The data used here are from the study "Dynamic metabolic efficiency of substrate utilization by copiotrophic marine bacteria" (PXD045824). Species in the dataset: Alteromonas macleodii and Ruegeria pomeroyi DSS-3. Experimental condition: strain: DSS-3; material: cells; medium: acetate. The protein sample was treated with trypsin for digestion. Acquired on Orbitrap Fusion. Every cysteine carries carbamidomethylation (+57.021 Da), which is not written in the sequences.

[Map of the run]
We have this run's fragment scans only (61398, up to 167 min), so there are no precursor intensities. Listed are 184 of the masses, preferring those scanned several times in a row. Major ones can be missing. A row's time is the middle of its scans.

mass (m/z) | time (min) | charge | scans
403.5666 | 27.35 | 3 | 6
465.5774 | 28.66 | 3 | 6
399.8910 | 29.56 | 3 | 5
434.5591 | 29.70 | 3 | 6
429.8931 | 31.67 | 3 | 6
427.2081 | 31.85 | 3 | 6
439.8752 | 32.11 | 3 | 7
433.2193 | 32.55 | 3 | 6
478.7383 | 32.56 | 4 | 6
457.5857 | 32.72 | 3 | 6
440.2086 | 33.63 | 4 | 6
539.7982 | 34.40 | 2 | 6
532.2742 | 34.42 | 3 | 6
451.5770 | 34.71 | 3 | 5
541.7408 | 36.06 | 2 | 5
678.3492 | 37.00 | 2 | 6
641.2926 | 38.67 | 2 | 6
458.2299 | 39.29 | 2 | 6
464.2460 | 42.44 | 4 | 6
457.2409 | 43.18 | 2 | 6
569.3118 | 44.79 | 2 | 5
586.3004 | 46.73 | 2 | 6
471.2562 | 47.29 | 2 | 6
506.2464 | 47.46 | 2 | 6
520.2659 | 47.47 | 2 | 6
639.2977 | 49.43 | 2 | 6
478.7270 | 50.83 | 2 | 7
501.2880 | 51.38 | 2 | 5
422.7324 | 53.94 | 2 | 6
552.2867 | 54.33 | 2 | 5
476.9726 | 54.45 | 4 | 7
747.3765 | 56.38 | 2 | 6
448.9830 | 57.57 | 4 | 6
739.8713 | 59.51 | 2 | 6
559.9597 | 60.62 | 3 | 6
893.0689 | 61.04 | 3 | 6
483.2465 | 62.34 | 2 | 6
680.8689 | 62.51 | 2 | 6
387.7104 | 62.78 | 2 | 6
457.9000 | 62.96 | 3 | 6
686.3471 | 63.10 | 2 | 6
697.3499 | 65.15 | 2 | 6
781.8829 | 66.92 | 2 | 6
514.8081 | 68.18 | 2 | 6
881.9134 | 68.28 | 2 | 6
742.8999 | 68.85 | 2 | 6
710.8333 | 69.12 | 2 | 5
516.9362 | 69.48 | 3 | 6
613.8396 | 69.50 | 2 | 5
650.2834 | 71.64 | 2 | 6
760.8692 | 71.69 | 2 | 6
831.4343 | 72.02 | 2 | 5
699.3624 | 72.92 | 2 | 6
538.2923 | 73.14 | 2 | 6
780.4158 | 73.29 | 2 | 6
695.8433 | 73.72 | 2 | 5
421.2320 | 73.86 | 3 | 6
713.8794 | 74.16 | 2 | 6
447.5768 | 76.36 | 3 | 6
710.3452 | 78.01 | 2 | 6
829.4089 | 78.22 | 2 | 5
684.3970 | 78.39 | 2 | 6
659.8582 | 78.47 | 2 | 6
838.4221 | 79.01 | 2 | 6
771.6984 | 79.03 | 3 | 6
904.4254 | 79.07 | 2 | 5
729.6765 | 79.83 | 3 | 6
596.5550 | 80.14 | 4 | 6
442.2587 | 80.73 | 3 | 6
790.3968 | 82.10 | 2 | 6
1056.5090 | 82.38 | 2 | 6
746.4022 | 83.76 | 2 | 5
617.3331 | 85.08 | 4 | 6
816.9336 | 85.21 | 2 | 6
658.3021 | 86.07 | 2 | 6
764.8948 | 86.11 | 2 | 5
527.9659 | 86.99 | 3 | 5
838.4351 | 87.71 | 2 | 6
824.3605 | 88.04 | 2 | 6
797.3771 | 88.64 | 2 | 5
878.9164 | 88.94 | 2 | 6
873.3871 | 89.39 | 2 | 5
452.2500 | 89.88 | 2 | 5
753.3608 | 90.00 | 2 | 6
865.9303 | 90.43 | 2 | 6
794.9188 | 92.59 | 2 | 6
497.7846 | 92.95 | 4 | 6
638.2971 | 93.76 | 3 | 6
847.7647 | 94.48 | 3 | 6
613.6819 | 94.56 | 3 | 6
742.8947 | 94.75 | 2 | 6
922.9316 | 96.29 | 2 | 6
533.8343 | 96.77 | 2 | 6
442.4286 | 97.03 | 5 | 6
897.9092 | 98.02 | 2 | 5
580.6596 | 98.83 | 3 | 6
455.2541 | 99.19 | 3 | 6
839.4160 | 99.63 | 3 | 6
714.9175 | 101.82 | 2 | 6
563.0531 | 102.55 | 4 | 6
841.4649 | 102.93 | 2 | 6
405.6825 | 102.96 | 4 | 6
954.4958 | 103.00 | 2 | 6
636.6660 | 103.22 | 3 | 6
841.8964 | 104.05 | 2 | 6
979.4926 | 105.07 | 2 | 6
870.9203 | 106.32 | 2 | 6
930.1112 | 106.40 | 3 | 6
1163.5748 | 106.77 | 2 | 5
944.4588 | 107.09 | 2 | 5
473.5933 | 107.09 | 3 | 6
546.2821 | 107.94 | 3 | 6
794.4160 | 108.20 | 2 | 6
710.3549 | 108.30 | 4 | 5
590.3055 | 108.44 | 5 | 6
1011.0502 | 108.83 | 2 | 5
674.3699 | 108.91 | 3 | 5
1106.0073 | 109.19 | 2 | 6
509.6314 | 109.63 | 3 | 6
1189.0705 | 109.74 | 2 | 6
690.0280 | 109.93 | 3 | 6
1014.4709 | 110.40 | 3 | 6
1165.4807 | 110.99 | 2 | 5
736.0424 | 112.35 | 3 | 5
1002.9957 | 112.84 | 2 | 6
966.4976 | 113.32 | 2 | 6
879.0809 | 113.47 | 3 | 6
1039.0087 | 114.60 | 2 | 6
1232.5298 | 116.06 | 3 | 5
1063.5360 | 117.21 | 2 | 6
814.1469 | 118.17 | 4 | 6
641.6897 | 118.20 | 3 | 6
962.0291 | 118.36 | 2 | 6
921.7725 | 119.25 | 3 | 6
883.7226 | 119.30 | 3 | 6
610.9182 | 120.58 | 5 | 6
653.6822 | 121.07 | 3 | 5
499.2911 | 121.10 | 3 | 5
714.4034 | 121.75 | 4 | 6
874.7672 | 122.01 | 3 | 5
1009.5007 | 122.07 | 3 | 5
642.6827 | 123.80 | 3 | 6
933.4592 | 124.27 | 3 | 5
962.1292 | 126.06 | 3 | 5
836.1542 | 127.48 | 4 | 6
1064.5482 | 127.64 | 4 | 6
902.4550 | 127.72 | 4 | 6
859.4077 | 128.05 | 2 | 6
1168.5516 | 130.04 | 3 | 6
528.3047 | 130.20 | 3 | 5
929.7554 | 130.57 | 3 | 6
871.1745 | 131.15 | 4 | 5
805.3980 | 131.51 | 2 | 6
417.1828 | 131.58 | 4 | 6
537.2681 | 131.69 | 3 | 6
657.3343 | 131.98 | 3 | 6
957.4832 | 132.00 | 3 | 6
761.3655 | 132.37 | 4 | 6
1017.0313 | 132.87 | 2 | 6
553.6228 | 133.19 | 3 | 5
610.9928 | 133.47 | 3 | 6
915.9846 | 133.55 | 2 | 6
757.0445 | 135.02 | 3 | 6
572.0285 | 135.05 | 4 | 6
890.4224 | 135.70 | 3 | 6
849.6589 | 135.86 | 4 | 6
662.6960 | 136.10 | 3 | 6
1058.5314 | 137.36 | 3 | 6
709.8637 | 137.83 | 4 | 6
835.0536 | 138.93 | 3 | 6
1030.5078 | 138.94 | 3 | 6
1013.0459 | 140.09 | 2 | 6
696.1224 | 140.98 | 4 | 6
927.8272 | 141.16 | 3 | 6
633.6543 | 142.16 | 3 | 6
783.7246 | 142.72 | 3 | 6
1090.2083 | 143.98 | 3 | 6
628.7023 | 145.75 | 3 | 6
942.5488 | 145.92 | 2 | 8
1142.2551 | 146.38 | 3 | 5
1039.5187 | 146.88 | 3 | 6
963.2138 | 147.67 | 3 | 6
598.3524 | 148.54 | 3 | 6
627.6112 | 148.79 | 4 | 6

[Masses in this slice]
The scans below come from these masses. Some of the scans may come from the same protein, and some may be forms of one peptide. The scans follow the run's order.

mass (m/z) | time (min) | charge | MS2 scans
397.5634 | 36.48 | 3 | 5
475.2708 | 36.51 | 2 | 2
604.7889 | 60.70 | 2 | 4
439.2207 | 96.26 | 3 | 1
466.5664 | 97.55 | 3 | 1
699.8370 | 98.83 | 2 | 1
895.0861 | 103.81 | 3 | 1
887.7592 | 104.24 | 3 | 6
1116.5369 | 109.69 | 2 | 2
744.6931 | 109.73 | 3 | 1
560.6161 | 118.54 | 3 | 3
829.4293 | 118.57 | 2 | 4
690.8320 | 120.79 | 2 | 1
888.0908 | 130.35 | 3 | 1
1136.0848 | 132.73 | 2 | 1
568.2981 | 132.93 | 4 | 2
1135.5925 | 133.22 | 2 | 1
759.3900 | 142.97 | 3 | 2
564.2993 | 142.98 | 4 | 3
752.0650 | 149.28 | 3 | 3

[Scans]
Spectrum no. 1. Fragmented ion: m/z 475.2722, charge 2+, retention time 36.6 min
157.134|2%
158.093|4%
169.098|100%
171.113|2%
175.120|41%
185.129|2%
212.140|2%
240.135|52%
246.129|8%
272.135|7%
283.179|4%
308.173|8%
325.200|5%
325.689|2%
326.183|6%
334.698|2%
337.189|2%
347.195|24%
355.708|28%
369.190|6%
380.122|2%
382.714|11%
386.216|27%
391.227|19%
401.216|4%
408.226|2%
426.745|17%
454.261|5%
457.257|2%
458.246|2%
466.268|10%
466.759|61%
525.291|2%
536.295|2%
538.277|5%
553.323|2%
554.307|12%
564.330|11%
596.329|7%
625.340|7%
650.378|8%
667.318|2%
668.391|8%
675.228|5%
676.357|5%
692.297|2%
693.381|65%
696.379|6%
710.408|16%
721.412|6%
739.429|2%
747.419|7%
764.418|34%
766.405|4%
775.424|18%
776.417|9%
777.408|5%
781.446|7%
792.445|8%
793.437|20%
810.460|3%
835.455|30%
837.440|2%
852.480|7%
Best candidate: PAAPARPNR
Confidence: high, 99%
Source protein: L-malyl-CoA/beta-methylmalyl-CoA lyase (mclA, Q5LMF5)
Ions assigned:
158.09: y1-NH3
169.10: b2
175.12: y1
212.14: a3
240.14: b3
272.14: y2-NH3
325.20: internal PAR
337.19: b4
347.20: y6-NH3++
355.71: y6++
369.19: y3-NH3
382.71: y7-NH3++
386.22: y3
391.23: y7++
408.23: b5
426.75: y8++
466.27: p-H2O++
466.76: p-NH3++
525.29: y4-NH3
536.30: internal PARPN
564.33: b6
596.33: y5-NH3
693.38: y6-NH3
710.41: y6
764.42: y7-NH3
775.42: b8
781.45: y7
835.46: y8-NH3
852.48: y8

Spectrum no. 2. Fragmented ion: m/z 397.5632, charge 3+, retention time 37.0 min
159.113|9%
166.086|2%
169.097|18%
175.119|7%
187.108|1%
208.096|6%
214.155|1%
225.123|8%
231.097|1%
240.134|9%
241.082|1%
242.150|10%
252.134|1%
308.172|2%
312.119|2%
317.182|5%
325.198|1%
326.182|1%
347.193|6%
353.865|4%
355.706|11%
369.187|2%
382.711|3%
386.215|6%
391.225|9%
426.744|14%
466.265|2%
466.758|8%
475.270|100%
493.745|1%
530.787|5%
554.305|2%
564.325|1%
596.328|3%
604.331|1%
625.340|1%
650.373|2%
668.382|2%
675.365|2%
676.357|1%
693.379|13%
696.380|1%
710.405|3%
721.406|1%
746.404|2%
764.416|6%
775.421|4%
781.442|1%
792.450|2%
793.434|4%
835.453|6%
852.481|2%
Relative to scan 1, the neutral mass is about 241.14 Da heavier. Recurring here: that scan's y1, y3, y6, y6++, y7, y7++, y8 and y8++.
Best candidate: IQPAAPARPNR
Confidence: high, 99%
Source protein: L-malyl-CoA/beta-methylmalyl-CoA lyase (mclA, Q5LMF5)
Ions assigned:
169.10: internal PA
175.12: y1
214.16: a2
225.12: b2-NH3
240.13: internal PAA
242.15: b2
317.18: y9+++
325.20: internal PAR
347.19: y6-NH3++
355.71: y6++
369.19: y3-NH3
382.71: y7-NH3++
386.22: y3
391.23: y7++
426.74: y8++
466.76: y9-NH3++
475.27: y9++
530.79: y10-NH3++
564.33: internal PAAPAR
596.33: y5-NH3
693.38: y6-NH3
710.41: y6
764.42: y7-NH3
781.44: y7
835.45: y8-NH3
852.48: y8

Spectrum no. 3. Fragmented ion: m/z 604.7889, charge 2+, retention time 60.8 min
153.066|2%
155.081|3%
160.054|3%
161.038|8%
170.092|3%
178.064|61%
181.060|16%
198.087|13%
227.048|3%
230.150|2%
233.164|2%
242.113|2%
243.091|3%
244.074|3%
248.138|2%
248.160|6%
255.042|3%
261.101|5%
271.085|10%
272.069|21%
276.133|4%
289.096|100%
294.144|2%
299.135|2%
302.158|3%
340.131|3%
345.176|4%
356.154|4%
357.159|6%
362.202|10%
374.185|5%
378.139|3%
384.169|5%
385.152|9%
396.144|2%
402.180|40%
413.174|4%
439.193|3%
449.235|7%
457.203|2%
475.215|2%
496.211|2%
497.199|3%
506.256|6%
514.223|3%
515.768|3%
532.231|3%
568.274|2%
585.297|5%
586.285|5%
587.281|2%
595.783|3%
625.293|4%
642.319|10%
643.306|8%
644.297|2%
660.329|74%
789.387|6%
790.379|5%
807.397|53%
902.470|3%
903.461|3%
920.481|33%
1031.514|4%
Best candidate: CQLFGPGSNTK
Confidence: high, 99%
Source protein: L-malyl-CoA/beta-methylmalyl-CoA lyase (mclA, Q5LMF5)
Ions assigned:
155.08: internal GP
230.15: y2-H2O
242.11: internal PGS
248.16: y2
261.10: a2
271.09: b2-H2O
272.07: b2-NH3
289.10: b2
299.14: internal GPGS
302.16: y6++
345.18: y3-NH3
356.15: internal PGSN
362.20: y3
374.19: a3
384.17: b3-H2O
385.15: b3-NH3
402.18: b3
449.24: y4
457.20: internal PGSNT
506.26: y5
515.77: y10-H2O++
585.30: y6-H2O
586.29: y6-NH3
595.78: p-H2O++
642.32: y7-H2O
643.31: y7-NH3
660.33: y7
789.39: y8-H2O
807.40: y8
902.47: y9-H2O
903.46: y9-NH3
920.48: y9
1031.51: y10-NH3

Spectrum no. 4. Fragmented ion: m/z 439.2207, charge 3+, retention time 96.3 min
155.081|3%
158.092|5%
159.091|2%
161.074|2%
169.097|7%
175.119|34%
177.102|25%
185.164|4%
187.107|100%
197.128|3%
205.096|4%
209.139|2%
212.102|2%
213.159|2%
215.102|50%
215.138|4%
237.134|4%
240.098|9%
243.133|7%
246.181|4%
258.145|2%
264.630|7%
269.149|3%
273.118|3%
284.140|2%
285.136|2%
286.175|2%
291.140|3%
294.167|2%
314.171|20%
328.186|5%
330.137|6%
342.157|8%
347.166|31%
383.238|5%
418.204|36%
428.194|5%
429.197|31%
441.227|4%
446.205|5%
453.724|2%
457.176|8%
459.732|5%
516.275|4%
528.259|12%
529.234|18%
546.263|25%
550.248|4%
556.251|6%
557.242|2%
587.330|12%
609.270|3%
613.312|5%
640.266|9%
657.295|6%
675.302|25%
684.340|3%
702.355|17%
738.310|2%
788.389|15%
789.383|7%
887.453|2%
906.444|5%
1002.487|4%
Best candidate: DVVDVLEQAGDR
Confidence: high, 99%
Source protein: L-malyl-CoA/beta-methylmalyl-CoA lyase (mclA, Q5LMF5)
Ions assigned:
158.09: y1-NH3
175.12: y1
185.16: internal VL-CO
187.11: a2
213.16: internal VL
215.10: b2
215.14: internal LE-CO
243.13: internal LE
264.63: y5-H2O++
273.12: y2-NH3
286.18: a3
314.17: b3
328.19: internal DVL
330.14: y3-NH3
347.17: y3
418.20: y4
429.20: b4
529.23: y5-NH3
546.26: y5
657.30: y6-H2O
675.30: y6
788.39: y7
887.45: y8
1002.49: y9
Apparently also in the isolation window: GMKEYELGFDGFHVK (4+), giving y2 246.18, y3 383.24, b4 446.21, y5 587.33, b5 609.27, y6 702.36, b6 738.31, y8 906.44

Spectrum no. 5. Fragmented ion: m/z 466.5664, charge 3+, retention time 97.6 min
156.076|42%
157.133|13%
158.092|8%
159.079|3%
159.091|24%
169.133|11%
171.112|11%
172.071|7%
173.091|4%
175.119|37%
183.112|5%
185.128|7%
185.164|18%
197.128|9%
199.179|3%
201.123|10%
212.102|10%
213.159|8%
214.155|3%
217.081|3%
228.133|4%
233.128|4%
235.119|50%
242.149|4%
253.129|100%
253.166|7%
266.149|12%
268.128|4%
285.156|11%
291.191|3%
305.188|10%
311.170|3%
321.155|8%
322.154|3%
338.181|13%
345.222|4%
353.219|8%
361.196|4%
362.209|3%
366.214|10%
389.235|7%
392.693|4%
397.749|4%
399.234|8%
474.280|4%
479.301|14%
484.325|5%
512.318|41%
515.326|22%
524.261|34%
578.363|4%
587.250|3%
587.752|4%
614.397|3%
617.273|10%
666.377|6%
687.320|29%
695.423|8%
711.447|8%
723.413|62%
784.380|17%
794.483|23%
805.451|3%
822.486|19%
Best candidate: INGLDTPYWYR
Confidence: high, 99%
Source protein: L-malyl-CoA/beta-methylmalyl-CoA lyase (mclA, Q5LMF5)
Ions assigned:
158.09: y1-NH3
159.09: W immonium
175.12: y1
228.13: b2
268.13: b3-NH3
285.16: b3
321.16: y2-NH3
338.18: y2
392.69: y5++
524.26: y3
687.32: y4
784.38: y5

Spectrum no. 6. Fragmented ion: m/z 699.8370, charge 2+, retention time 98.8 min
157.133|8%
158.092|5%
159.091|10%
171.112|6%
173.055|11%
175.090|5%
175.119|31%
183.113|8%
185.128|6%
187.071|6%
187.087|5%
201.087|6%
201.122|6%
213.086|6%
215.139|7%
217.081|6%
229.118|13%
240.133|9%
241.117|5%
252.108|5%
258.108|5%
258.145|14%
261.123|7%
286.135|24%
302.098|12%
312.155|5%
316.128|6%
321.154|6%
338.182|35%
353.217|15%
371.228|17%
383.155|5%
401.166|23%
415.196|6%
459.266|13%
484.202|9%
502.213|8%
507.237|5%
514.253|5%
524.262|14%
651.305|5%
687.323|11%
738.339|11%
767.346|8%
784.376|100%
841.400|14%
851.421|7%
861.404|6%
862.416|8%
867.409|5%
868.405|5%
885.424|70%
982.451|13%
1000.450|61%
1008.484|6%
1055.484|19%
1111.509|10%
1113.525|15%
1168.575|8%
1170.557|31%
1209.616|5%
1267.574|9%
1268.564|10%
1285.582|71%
Compared with scan 5, the neutral mass is about 0.98 Da heavier. Recurring here: that scan's y1, y2, y3, y4 and y5. Moved by the same mass: that scan's b2 to 229.12, b3 to 286.14.
Best candidate: IN[+0.9840]GLDTPYWYR
Confidence: high, 99%
Source protein: L-malyl-CoA/beta-methylmalyl-CoA lyase (mclA, Q5LMF5)
Ions assigned:
158.09: y1-NH3
159.09: W immonium
171.11: internal GL
173.06: internal N[+0.9840]G
175.12: y1
201.12: a2
217.08: internal DT
229.12: b2
258.15: a3
261.12: internal PY
286.14: b3
321.15: y2-NH3
338.18: y2
401.17: internal N[+0.9840]GLD
507.24: y3-NH3
514.25: b5
524.26: y3
687.32: y4
767.35: y5-NH3
784.38: y5
867.41: y6-H2O
868.41: y6-H2O isotope
885.42: y6
1000.45: y7
1113.53: y8
1170.56: y9
1267.57: y10-H2O
1268.56: y10-NH3
1285.58: y10

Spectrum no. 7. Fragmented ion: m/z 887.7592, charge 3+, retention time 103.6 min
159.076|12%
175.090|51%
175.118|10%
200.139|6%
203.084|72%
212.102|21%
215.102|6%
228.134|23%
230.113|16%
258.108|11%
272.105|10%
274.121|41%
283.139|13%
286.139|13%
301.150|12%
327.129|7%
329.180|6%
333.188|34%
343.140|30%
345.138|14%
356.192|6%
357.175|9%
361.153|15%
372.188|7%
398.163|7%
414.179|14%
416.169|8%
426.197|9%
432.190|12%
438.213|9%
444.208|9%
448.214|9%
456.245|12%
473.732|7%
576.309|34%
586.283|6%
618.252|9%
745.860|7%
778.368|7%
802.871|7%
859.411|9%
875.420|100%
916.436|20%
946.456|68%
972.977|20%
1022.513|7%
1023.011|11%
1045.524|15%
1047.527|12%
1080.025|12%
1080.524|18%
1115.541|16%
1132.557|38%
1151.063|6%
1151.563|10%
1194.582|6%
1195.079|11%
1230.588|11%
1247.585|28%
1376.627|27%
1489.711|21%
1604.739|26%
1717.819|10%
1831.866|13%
Best candidate: MAASAADVINLDLEDSVAPSDKDSAR
Confidence: high, 99%
Source protein: L-malyl-CoA/beta-methylmalyl-CoA lyase (mclA, Q5LMF5)
Ions assigned:
159.08: internal AS
175.09: a2
175.12: y1
200.14: internal IN-CO
203.08: b2
212.10: internal AAS-H2O
215.10: internal DV
228.13: internal IN
230.11: internal AAS
258.11: internal AAD
274.12: b3
286.14: internal ADV
301.15: internal AASA
333.19: y3
343.14: b4-H2O
345.14: internal SAAD
357.18: internal AADV
361.15: b4
414.18: b5-H2O
432.19: b5
438.21: y8++
448.21: y4
456.25: internal INLD
473.73: y9++
576.31: y5
618.25: b7
778.37: y7
802.87: y15++
859.41: y16++
875.42: y8
916.44: y17++
946.46: y9
972.98: y18++
1022.51: y19++
1023.01: y19++ isotope
1045.52: y10
1080.03: y20++
1080.52: y20++ isotope
1115.54: y21++
1132.56: y11
1151.06: y22++
1151.56: y22++ isotope
1194.58: y23++
1195.08: y23++ isotope
1247.59: y12
1376.63: y13
1489.71: y14
1604.74: y15
1717.82: y16
1831.87: y17

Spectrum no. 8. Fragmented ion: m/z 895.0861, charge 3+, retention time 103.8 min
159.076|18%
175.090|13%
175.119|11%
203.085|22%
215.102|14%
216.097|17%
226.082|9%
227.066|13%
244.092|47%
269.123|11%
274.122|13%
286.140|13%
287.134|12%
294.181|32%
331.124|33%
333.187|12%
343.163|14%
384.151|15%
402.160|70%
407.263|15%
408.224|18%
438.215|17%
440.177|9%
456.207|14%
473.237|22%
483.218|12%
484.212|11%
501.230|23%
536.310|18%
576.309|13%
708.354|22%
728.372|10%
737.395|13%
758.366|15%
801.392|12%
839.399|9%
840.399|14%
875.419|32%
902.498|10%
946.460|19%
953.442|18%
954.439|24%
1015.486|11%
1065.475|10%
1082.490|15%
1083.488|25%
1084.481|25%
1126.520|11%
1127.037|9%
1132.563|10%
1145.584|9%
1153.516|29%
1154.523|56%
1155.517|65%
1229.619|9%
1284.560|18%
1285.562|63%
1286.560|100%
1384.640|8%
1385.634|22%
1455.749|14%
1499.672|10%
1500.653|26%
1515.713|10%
Best candidate: MAASAADVINLDLEDSVAPSDKDSAR plus a sodium ion in place of a proton (+21.982 Da), site not determined
Confidence: low, 40%
Not ruled out: something else [low, 60%]
Source protein: L-malyl-CoA/beta-methylmalyl-CoA lyase (mclA, Q5LMF5), if the peptide is right
Ions assigned:
175.09: a2
175.12: y1
203.09: b2
216.10: y4-NH3++
274.12: b3
333.19: y3
438.22: y8++
576.31: y5
875.42: y8
946.46: y9
1132.56: y11

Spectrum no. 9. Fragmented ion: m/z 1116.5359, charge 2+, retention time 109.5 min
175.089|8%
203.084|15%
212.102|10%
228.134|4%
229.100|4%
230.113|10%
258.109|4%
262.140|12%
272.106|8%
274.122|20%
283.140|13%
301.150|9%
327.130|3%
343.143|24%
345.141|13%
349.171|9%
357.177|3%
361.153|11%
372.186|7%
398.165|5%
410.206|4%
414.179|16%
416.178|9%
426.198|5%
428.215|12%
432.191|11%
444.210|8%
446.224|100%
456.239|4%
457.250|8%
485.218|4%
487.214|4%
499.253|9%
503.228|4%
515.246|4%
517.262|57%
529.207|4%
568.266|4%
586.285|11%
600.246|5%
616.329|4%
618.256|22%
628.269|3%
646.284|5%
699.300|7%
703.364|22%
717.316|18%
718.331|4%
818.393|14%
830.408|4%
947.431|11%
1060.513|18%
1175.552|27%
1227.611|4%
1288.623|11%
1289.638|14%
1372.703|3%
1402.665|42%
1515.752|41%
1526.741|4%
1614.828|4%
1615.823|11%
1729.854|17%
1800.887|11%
Against scan 7, this peptide measures about 429.20 Da lighter. Recurring here: that scan's b2, b3, b4, b5 and b7. Moved by the same mass: scan 7's y7 to 349.17 (y3 here), y8 to 446.22 (y4 here), y9 to 517.26 (y5 here), y10 to 616.33 (y6 here), y11 to 703.36 (y7 here).
Best candidate: MAASAADVINLDLEDSVAPSDK
Confidence: high, 99%
Source protein: L-malyl-CoA/beta-methylmalyl-CoA lyase (mclA, Q5LMF5)
Ions assigned:
175.09: a2
203.08: b2
212.10: internal AAS-H2O
228.13: internal IN
230.11: internal AAS
258.11: internal AAD
262.14: y2
274.12: b3
301.15: internal AASA
343.14: b4-H2O
345.14: internal SAAD
349.17: y3
357.18: internal AADV
361.15: b4
414.18: b5-H2O
428.22: y4-H2O
432.19: b5
446.22: y4
485.22: b6-H2O
499.25: y5-H2O
503.23: b6
517.26: y5
600.25: b7-H2O
616.33: y6
618.26: b7
703.36: y7
717.32: b8
818.39: y8
830.41: b9
947.43: y9
1060.51: y10
1175.55: y11
1288.62: y12
1289.64: y12 isotope
1402.67: y13
1515.75: y14
1614.83: y15
1729.85: y16
1800.89: y17

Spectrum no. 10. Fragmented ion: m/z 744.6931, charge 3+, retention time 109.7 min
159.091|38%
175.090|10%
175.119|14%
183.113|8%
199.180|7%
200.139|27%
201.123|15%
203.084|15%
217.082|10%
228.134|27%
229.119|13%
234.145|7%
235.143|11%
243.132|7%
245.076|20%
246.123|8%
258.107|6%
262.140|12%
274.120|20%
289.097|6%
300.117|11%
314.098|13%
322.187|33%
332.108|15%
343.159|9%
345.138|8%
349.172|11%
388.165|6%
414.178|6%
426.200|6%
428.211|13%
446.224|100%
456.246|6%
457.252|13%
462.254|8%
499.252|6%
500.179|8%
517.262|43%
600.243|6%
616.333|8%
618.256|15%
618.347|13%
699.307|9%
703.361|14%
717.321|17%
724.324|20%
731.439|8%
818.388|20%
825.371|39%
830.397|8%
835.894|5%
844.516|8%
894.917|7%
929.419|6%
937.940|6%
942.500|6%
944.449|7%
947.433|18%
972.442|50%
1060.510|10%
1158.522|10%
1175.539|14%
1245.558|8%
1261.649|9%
The same neutral mass as scan 9, in a different charge state and at about the same time. The peaks in common include scan 9's y4, y5, y6, y7, y8, y9, y10 and y11.
Best candidate: MAASAADVINLDLEDSVAPSDK
Confidence: high, 99%
Source protein: L-malyl-CoA/beta-methylmalyl-CoA lyase (mclA, Q5LMF5)
Ions assigned:
175.09: y3++
201.12: internal LD-CO
203.08: b2
217.08: internal ED-CO
229.12: internal LD
243.13: internal LE
245.08: internal ED
246.12: a3
258.11: internal AAD
262.14: y2
274.12: b3
300.12: internal PSD
314.10: internal EDS-H2O
332.11: internal EDS
343.16: internal NLD
345.14: internal SAAD
349.17: y3
414.18: b5-H2O
428.21: y4-H2O
446.22: y4
456.25: internal INLD
499.25: y5-H2O
517.26: y5
600.24: b7-H2O
616.33: y6
618.26: b7
699.31: b8-H2O
703.36: y7
717.32: b8
818.39: y8
830.40: b9
929.42: y9-H2O
944.45: b10
947.43: y9
1060.51: y10
1158.52: y11-NH3
1175.54: y11
Apparently also in the isolation window: NLCQELLGVDISK (2+), giving b2 228.13, y2 234.15, b3 388.17, y4 462.25, y6 618.35, y8 844.52, y11 1261.65

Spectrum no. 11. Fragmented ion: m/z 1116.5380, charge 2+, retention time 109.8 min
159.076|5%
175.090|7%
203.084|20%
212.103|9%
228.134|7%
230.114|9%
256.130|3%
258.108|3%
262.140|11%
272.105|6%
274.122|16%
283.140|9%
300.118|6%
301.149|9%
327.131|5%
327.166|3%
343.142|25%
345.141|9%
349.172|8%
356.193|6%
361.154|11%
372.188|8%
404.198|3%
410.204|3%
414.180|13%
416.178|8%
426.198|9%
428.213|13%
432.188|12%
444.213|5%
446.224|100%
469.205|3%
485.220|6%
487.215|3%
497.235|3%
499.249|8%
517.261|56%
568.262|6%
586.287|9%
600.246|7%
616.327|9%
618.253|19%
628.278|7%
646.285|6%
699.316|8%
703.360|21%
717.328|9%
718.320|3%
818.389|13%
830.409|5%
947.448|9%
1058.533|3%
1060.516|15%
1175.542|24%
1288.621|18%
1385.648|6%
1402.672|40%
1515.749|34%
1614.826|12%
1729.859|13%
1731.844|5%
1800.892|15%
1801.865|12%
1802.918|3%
The same neutral mass as scan 10, in a different charge state and at about the same time. Shared peaks include scan 10's y3, y4, y5, y6, y7, y8, y10 and y11.
Best candidate: MAASAADVINLDLEDSVAPSDK
Confidence: high, 99%
Source protein: L-malyl-CoA/beta-methylmalyl-CoA lyase (mclA, Q5LMF5)
Ions assigned:
159.08: internal AS
175.09: a2
203.08: b2
212.10: internal AAS-H2O
228.13: internal IN
230.11: internal AAS
256.13: internal APS
258.11: internal AAD
262.14: y2
274.12: b3
300.12: internal PSD
301.15: internal AASA
343.14: b4-H2O
345.14: internal SAAD
349.17: y3
361.15: b4
404.20: a5
414.18: b5-H2O
428.21: y4-H2O
432.19: b5
446.22: y4
485.22: b6-H2O
499.25: y5-H2O
517.26: y5
600.25: b7-H2O
616.33: y6
618.25: b7
699.32: b8-H2O
703.36: y7
717.33: b8
818.39: y8
830.41: b9
1060.52: y10
1175.54: y11
1288.62: y12
1385.65: y13-NH3
1402.67: y13
1515.75: y14
1614.83: y15
1729.86: y16
1800.89: y17

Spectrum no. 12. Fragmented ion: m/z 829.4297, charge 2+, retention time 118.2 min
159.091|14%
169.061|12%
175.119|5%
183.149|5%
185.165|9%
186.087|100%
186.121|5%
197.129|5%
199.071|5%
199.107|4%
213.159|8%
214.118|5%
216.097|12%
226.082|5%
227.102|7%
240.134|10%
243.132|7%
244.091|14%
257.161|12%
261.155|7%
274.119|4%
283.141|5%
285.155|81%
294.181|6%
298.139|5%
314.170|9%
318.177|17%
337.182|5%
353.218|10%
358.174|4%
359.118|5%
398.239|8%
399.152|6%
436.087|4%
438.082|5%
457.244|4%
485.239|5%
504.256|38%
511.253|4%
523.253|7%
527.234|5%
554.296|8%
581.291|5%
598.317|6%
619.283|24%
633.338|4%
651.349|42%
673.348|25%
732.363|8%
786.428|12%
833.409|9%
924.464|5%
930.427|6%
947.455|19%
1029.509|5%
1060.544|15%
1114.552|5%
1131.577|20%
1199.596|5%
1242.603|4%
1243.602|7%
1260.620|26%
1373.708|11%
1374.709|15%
Best candidate: ANVIEALNTIDWGNK
Confidence: high, 99%
Source protein: L-malyl-CoA/beta-methylmalyl-CoA lyase (mclA, Q5LMF5)
Ions assigned:
159.09: W immonium
169.06: b2-NH3
185.17: internal VI-CO
186.09: b2
213.16: internal VI
214.12: internal NV
216.10: internal NT
243.13: internal IE
257.16: a3
261.16: y2
285.16: b3
314.17: internal IEA
318.18: y3
398.24: b4
504.26: y4
581.29: b6-NH3
598.32: b6
619.28: y5
732.36: y6
833.41: y7
930.43: y8-NH3
947.46: y8
1060.54: y9
1114.55: y10-NH3
1131.58: y10
1242.60: y11-H2O
1243.60: y11-NH3
1260.62: y11
1373.71: y12
1374.71: y12 isotope
Apparently also in the isolation window: NEDTSWSWPPYFK (2+), giving b2 244.09, y2 294.18, b3 359.12, y3 457.24, y4 554.30, y5 651.35, y7 924.46

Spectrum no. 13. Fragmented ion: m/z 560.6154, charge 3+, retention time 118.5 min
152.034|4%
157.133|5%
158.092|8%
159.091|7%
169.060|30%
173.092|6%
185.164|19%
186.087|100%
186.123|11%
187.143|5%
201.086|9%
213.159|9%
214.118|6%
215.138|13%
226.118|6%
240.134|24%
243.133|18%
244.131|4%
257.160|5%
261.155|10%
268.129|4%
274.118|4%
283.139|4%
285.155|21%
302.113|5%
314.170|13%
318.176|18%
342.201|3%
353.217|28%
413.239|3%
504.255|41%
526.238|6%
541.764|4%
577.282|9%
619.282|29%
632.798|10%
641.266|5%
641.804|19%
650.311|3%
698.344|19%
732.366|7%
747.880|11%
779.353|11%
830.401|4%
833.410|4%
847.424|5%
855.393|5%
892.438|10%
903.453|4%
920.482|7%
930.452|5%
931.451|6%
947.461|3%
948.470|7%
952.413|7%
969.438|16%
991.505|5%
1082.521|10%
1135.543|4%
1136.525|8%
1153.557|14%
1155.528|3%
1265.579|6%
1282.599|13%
Best candidate: unidentified

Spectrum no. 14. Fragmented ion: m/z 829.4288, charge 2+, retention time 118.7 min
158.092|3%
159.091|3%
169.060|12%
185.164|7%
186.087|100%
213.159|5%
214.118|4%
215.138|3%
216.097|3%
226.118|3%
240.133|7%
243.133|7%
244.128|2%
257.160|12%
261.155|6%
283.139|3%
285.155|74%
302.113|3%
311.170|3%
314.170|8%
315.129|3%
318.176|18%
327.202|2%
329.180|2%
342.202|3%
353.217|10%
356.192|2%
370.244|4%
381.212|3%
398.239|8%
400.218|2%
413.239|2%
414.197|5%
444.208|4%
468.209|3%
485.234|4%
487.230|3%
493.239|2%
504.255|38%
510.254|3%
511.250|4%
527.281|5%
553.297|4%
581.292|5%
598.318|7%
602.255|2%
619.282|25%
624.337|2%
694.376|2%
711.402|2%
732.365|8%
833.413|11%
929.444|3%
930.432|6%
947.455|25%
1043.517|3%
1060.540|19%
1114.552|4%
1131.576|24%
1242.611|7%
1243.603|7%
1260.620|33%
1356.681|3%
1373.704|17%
Same precursor as scan 12. The peaks in common include that scan's y5, y6, y7, y8, y9, y10, y11 and y12.
Best candidate: ANVIEALNTIDWGNK
Confidence: high, 99%
Source protein: L-malyl-CoA/beta-methylmalyl-CoA lyase (mclA, Q5LMF5)
Ions assigned:
158.09: a2
159.09: W immonium
169.06: b2-NH3
185.16: internal VI-CO
186.09: b2
213.16: internal VI
214.12: internal NV
215.14: internal TI
216.10: internal NT
243.13: internal IE
244.13: y2-NH3
257.16: a3
261.16: y2
285.16: b3
302.11: internal DW
311.17: internal LNT-H2O
314.17: internal IEA
318.18: y3
327.20: internal NVI
329.18: internal LNT
342.20: internal VIE
370.24: a4
381.21: b4-NH3
398.24: b4
400.22: internal ALNT
413.24: internal VIEA
444.21: internal NTID
487.23: y4-NH3
504.26: y4
510.25: b5-NH3
527.28: b5
581.29: b6-NH3
598.32: b6
602.26: y5-NH3
619.28: y5
694.38: b7-NH3
711.40: b7
732.37: y6
833.41: y7
929.44: y8-H2O
930.43: y8-NH3
947.46: y8
1043.52: y9-NH3
1060.54: y9
1114.55: y10-NH3
1131.58: y10
1242.61: y11-H2O
1243.60: y11-NH3
1260.62: y11
1356.68: y12-NH3
1373.70: y12

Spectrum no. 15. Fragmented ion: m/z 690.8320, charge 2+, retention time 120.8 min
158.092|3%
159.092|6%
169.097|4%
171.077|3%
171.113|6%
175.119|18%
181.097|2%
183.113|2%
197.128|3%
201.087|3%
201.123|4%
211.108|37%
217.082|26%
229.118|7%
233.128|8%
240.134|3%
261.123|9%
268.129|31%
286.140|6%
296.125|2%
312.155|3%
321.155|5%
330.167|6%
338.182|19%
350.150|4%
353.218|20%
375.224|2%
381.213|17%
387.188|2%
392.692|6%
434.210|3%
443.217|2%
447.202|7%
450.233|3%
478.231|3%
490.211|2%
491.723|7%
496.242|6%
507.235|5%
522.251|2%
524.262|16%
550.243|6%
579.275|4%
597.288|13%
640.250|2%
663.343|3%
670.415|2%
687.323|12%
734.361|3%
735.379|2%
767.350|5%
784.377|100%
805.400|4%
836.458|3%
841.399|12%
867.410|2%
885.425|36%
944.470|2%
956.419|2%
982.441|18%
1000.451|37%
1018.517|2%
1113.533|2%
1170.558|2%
Relative to scan 5, this peptide measures about 17.03 Da lighter. The peaks in common include scan 5's y1, y2, y3, y4, y5 and y5++. Moved by the same mass: scan 5's b2 to 211.11, b3 to 268.13.
Best candidate: IN[-17.0265]GLDTPYWYR
Confidence: medium, 75%
Not ruled out: something else [very low, 25%]
Source protein: L-malyl-CoA/beta-methylmalyl-CoA lyase (mclA, Q5LMF5), if the peptide is right
Ions assigned:
158.09: y1-NH3
159.09: W immonium
171.11: internal GL
175.12: y1
183.11: a2
201.12: internal LD-CO
211.11: b2
217.08: internal DT
229.12: internal LD
233.13: internal PY-CO
240.13: a3
261.12: internal PY
268.13: b3
286.14: internal GLD
312.16: internal LDT-H2O
321.16: y2-NH3
330.17: internal LDT
338.18: y2
350.15: internal YW
353.22: a4
381.21: b4
387.19: internal GLDT
392.69: y5++
434.21: y6-H2O++
443.22: y6++
447.20: internal PYW
478.23: b5-H2O
491.72: y7-H2O++
496.24: b5
507.24: y3-NH3
524.26: y3
579.28: b6-H2O
597.29: b6
687.32: y4
767.35: y5-NH3
784.38: y5
867.41: y6-H2O
885.43: y6
982.44: y7-H2O
1000.45: y7
1113.53: y8
1170.56: y9

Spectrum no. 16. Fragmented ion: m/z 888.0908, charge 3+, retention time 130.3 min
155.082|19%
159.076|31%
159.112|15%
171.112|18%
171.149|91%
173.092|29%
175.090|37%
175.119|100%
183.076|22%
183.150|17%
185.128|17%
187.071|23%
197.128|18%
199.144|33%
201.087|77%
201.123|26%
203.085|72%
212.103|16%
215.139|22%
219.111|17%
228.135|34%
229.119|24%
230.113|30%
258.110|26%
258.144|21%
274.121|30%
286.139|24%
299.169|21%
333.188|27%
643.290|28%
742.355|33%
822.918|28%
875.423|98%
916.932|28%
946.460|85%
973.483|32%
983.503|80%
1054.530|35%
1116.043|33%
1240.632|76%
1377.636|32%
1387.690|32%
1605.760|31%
Compared with scan 7, this peptide measures about 0.99 Da heavier. The peaks in common include scan 7's b2, b3, y1, y3, y8 and y9. Moved by the same mass, divided by the ion's charge: that scan's y17++ to 916.93, y18++ to 973.48, y21++ to 1116.04.
Best candidate: MAASAADVIN[+0.9840]LDLEDSVAPSDKDSAR
Confidence: medium, 70%
Not ruled out: something else [very low, 30%]
Source protein: L-malyl-CoA/beta-methylmalyl-CoA lyase (mclA, Q5LMF5), if the peptide is right
Ions assigned:
175.09: a2
175.12: y1
203.09: b2
212.10: internal AAS-H2O
230.11: internal AAS
258.11: internal AAD
258.14: internal SVA
274.12: b3
286.14: internal ADV
333.19: y3
875.42: y8
916.93: y17++
946.46: y9
973.48: y18++
1116.04: y21++

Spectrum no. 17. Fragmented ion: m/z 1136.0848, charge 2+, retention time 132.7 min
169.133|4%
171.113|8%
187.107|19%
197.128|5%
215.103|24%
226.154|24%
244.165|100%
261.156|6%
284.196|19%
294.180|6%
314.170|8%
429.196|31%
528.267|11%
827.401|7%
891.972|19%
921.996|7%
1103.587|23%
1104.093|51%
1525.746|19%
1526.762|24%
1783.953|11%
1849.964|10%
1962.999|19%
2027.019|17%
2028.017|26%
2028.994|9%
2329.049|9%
Best candidate: DVVDVLEQAGDRLDQIM[+15.9949]IPK with an M+1 precursor
Confidence: fairly high, 85%
Not ruled out: something else [very low, 15%]
Source protein: L-malyl-CoA/beta-methylmalyl-CoA lyase (mclA, Q5LMF5)
Ions assigned:
187.11: a2
215.10: b2
226.15: y2-H2O
244.17: y2
314.17: b3
429.20: b4
528.27: b5
827.40: b15++
1103.59: p-CH4SO++
1104.09: p-CH4SO++ isotope
1525.75: b14
1526.76: b14 isotope
1963.00: b18-CH4SO
2027.02: b18
2028.02: b18 isotope

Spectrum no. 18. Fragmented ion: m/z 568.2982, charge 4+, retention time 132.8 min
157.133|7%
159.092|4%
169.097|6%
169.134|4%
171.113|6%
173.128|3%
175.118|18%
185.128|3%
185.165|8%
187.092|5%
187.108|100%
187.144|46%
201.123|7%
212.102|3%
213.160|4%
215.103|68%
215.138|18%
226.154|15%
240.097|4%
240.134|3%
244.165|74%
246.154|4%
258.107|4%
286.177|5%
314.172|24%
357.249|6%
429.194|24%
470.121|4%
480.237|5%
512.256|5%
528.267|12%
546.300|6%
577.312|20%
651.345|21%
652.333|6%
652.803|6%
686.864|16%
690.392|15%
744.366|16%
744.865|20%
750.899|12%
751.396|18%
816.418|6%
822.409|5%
Relative to scan 4, this peptide measures about 954.52 Da heavier. The peaks in common include scan 4's b2, b3 and b4.
Best candidate: DVVDVLEQAGDRLDQIM[+15.9949]IPK
Confidence: fairly high, 90%
Source protein: L-malyl-CoA/beta-methylmalyl-CoA lyase (mclA, Q5LMF5)
Ions assigned:
185.17: internal VL-CO
187.11: a2
213.16: internal VL
215.10: b2
226.15: y2-H2O
240.10: internal EQ-H2O
244.17: y2
258.11: internal EQ
286.18: a3
314.17: b3
357.25: y3
429.19: b4
528.27: b5
651.35: y11++
686.86: y12++
750.90: y13++
751.40: y13++ isotope

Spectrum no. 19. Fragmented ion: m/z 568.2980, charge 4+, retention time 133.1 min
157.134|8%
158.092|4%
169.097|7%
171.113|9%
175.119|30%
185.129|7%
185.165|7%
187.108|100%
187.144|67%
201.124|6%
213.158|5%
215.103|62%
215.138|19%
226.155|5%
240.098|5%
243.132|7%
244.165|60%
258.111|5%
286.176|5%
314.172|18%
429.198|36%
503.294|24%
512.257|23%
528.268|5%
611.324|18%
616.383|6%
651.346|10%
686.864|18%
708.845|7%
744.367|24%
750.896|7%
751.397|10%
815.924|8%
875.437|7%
The same precursor as scan 18 and at about the same time. Shared peaks include scan 18's b2, b3, b4, b5, y2, y11++, y12++ and y13++.
Best candidate: DVVDVLEQAGDRLDQIM[+15.9949]IPK
Confidence: fairly high, 90%
Source protein: L-malyl-CoA/beta-methylmalyl-CoA lyase (mclA, Q5LMF5)
Ions assigned:
185.17: internal VL-CO
187.11: a2
213.16: internal VL
215.10: b2
215.14: internal LE-CO
226.16: y2-H2O
240.10: internal EQ-H2O
243.13: internal LE
244.17: y2
258.11: internal EQ
286.18: a3
314.17: b3
429.20: b4
528.27: b5
651.35: y11++
686.86: y12++
750.90: y13++
751.40: y13++ isotope
875.44: b16-NH3++

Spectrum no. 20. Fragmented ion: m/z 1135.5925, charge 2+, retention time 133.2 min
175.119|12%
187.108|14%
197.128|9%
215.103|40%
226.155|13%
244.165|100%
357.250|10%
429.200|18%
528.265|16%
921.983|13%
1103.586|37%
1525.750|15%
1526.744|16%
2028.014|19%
The same neutral mass as scan 18, in a different charge state and at about the same time. Recurring here: that scan's b2, b4, b5, y2 and y3.
Best candidate: DVVDVLEQAGDRLDQIM[+15.9949]IPK
Confidence: fairly high, 90%
Source protein: L-malyl-CoA/beta-methylmalyl-CoA lyase (mclA, Q5LMF5)
Ions assigned:
187.11: a2
215.10: b2
226.16: y2-H2O
244.17: y2
357.25: y3
429.20: b4
528.27: b5
1103.59: p-CH4SO++
1525.75: b14
1526.74: b14 isotope

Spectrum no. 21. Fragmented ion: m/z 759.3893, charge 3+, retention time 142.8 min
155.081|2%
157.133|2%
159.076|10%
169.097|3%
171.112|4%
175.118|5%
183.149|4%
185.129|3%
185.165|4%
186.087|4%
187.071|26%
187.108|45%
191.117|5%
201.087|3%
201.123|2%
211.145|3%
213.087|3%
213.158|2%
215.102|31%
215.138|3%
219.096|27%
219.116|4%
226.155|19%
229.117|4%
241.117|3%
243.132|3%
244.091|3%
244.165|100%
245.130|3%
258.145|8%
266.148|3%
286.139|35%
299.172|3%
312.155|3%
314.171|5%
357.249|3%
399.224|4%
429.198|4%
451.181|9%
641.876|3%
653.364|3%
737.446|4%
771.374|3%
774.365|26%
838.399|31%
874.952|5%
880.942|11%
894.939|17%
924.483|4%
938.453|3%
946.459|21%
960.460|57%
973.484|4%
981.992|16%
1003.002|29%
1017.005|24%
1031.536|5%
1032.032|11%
Best candidate: DVVDVLEQAGDRLDQIMIPK with a sodium ion in place of a proton (+21.982 Da); the site is not settled
Confidence: low, 40%
Not ruled out: something else [low, 60%]
Source protein: L-malyl-CoA/beta-methylmalyl-CoA lyase (mclA, Q5LMF5), if the peptide is right
Ions assigned:
183.15: internal IP-CO
185.17: internal VL-CO
187.11: a2
201.12: internal LD-CO
211.15: internal IP
213.16: internal VL
215.10: b2
226.16: y2-H2O
229.12: internal LD
244.09: internal DQ
244.17: y2
245.13: internal IM
314.17: b3
357.25: y3
429.20: b4
774.37: b14++
838.40: b15++
874.95: y15++
894.94: b16++
924.48: y16++
960.46: b17++
973.48: y17-NH3++
981.99: y17++
1017.01: b18++
1031.54: y18++
1032.03: y18++ isotope

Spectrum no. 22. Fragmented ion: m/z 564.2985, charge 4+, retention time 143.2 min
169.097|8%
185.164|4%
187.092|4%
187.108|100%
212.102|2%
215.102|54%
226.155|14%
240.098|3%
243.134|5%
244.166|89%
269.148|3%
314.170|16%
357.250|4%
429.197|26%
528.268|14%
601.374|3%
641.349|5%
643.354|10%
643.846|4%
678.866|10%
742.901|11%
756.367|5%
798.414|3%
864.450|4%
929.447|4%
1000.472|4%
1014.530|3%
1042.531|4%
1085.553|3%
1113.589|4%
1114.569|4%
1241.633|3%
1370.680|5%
Relative to scan 19, this peptide measures about 16.00 Da lighter. Shared peaks include scan 19's b2, b3, b4, b5 and y2. Moved by the same mass, divided by the ion's charge: scan 19's y11++ to 643.35, y12++ to 678.87, y13++ to 742.90.
Best candidate: DVVDVLEQAGDRLDQIMIPK
Confidence: high, 99%
Source protein: L-malyl-CoA/beta-methylmalyl-CoA lyase (mclA, Q5LMF5)
Ions assigned:
187.11: a2
215.10: b2
226.16: y2-H2O
243.13: internal LE
244.17: y2
314.17: b3
357.25: y3
429.20: b4
528.27: b5
601.37: y5
641.35: b6
643.35: y11++
678.87: y12++
742.90: y13++
798.41: y14-H2O++

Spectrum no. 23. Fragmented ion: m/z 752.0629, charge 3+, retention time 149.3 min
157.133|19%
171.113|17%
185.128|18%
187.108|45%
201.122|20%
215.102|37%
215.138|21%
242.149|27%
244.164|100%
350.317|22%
Best candidate: DVVDVLEQAGDRLDQIMIPK
Confidence: low, 60%
Not ruled out: something else [low, 40%]
Source protein: L-malyl-CoA/beta-methylmalyl-CoA lyase (mclA, Q5LMF5), if the peptide is right
Ions assigned:
187.11: a2
215.10: b2
242.15: internal QI
244.16: y2

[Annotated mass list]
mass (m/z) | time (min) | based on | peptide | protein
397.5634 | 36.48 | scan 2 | IQPAAPARPNR | mclA
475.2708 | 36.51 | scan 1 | PAAPARPNR | mclA
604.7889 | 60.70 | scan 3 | CQLFGPGSNTK | mclA
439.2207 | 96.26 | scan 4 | DVVDVLEQAGDR | mclA
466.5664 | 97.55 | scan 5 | INGLDTPYWYR | mclA
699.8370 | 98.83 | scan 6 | IN[+0.9840]GLDTPYWYR | mclA
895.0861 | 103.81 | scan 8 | MAASAADVINLDLEDSVAPSDKDSAR plus a sodium ion in place of a proton (+21.982 Da), site not determined (only a guess) | mclA, if the peptide is right
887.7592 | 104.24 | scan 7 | MAASAADVINLDLEDSVAPSDKDSAR | mclA
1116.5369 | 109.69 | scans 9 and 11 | MAASAADVINLDLEDSVAPSDK | mclA
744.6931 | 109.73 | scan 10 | MAASAADVINLDLEDSVAPSDK | mclA
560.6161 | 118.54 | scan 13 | unassigned | -
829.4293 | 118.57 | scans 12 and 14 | ANVIEALNTIDWGNK | mclA
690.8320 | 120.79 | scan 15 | IN[-17.0265]GLDTPYWYR (uncertain) | mclA, if the peptide is right
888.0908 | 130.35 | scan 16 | MAASAADVIN[+0.9840]LDLEDSVAPSDKDSAR (uncertain) | mclA, if the peptide is right
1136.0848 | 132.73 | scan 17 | DVVDVLEQAGDRLDQIM[+15.9949]IPK with an M+1 precursor | mclA
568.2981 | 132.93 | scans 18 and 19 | DVVDVLEQAGDRLDQIM[+15.9949]IPK | mclA
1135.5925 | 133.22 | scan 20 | DVVDVLEQAGDRLDQIM[+15.9949]IPK | mclA
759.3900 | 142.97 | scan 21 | DVVDVLEQAGDRLDQIMIPK and a sodium ion in place of a proton (+21.982 Da), position not fixed by the fragments (only a guess) | mclA, if the peptide is right
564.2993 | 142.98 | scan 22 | DVVDVLEQAGDRLDQIMIPK | mclA
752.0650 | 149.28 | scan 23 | DVVDVLEQAGDRLDQIMIPK (uncertain) | mclA, if the peptide is right

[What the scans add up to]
- Scans 1, 2, 3, 4, 5, 6, 7, 9, 10, 11, 12, 14, 17, 18, 19, 20 and 22: 9 peptides of L-malyl-CoA/beta-methylmalyl-CoA lyase (mclA, Q5LMF5). These scans cover residues 5-26, 31-71 and 77-107 of its 320 residues. Scans 8, 15, 16, 21 and 23 may belong here too.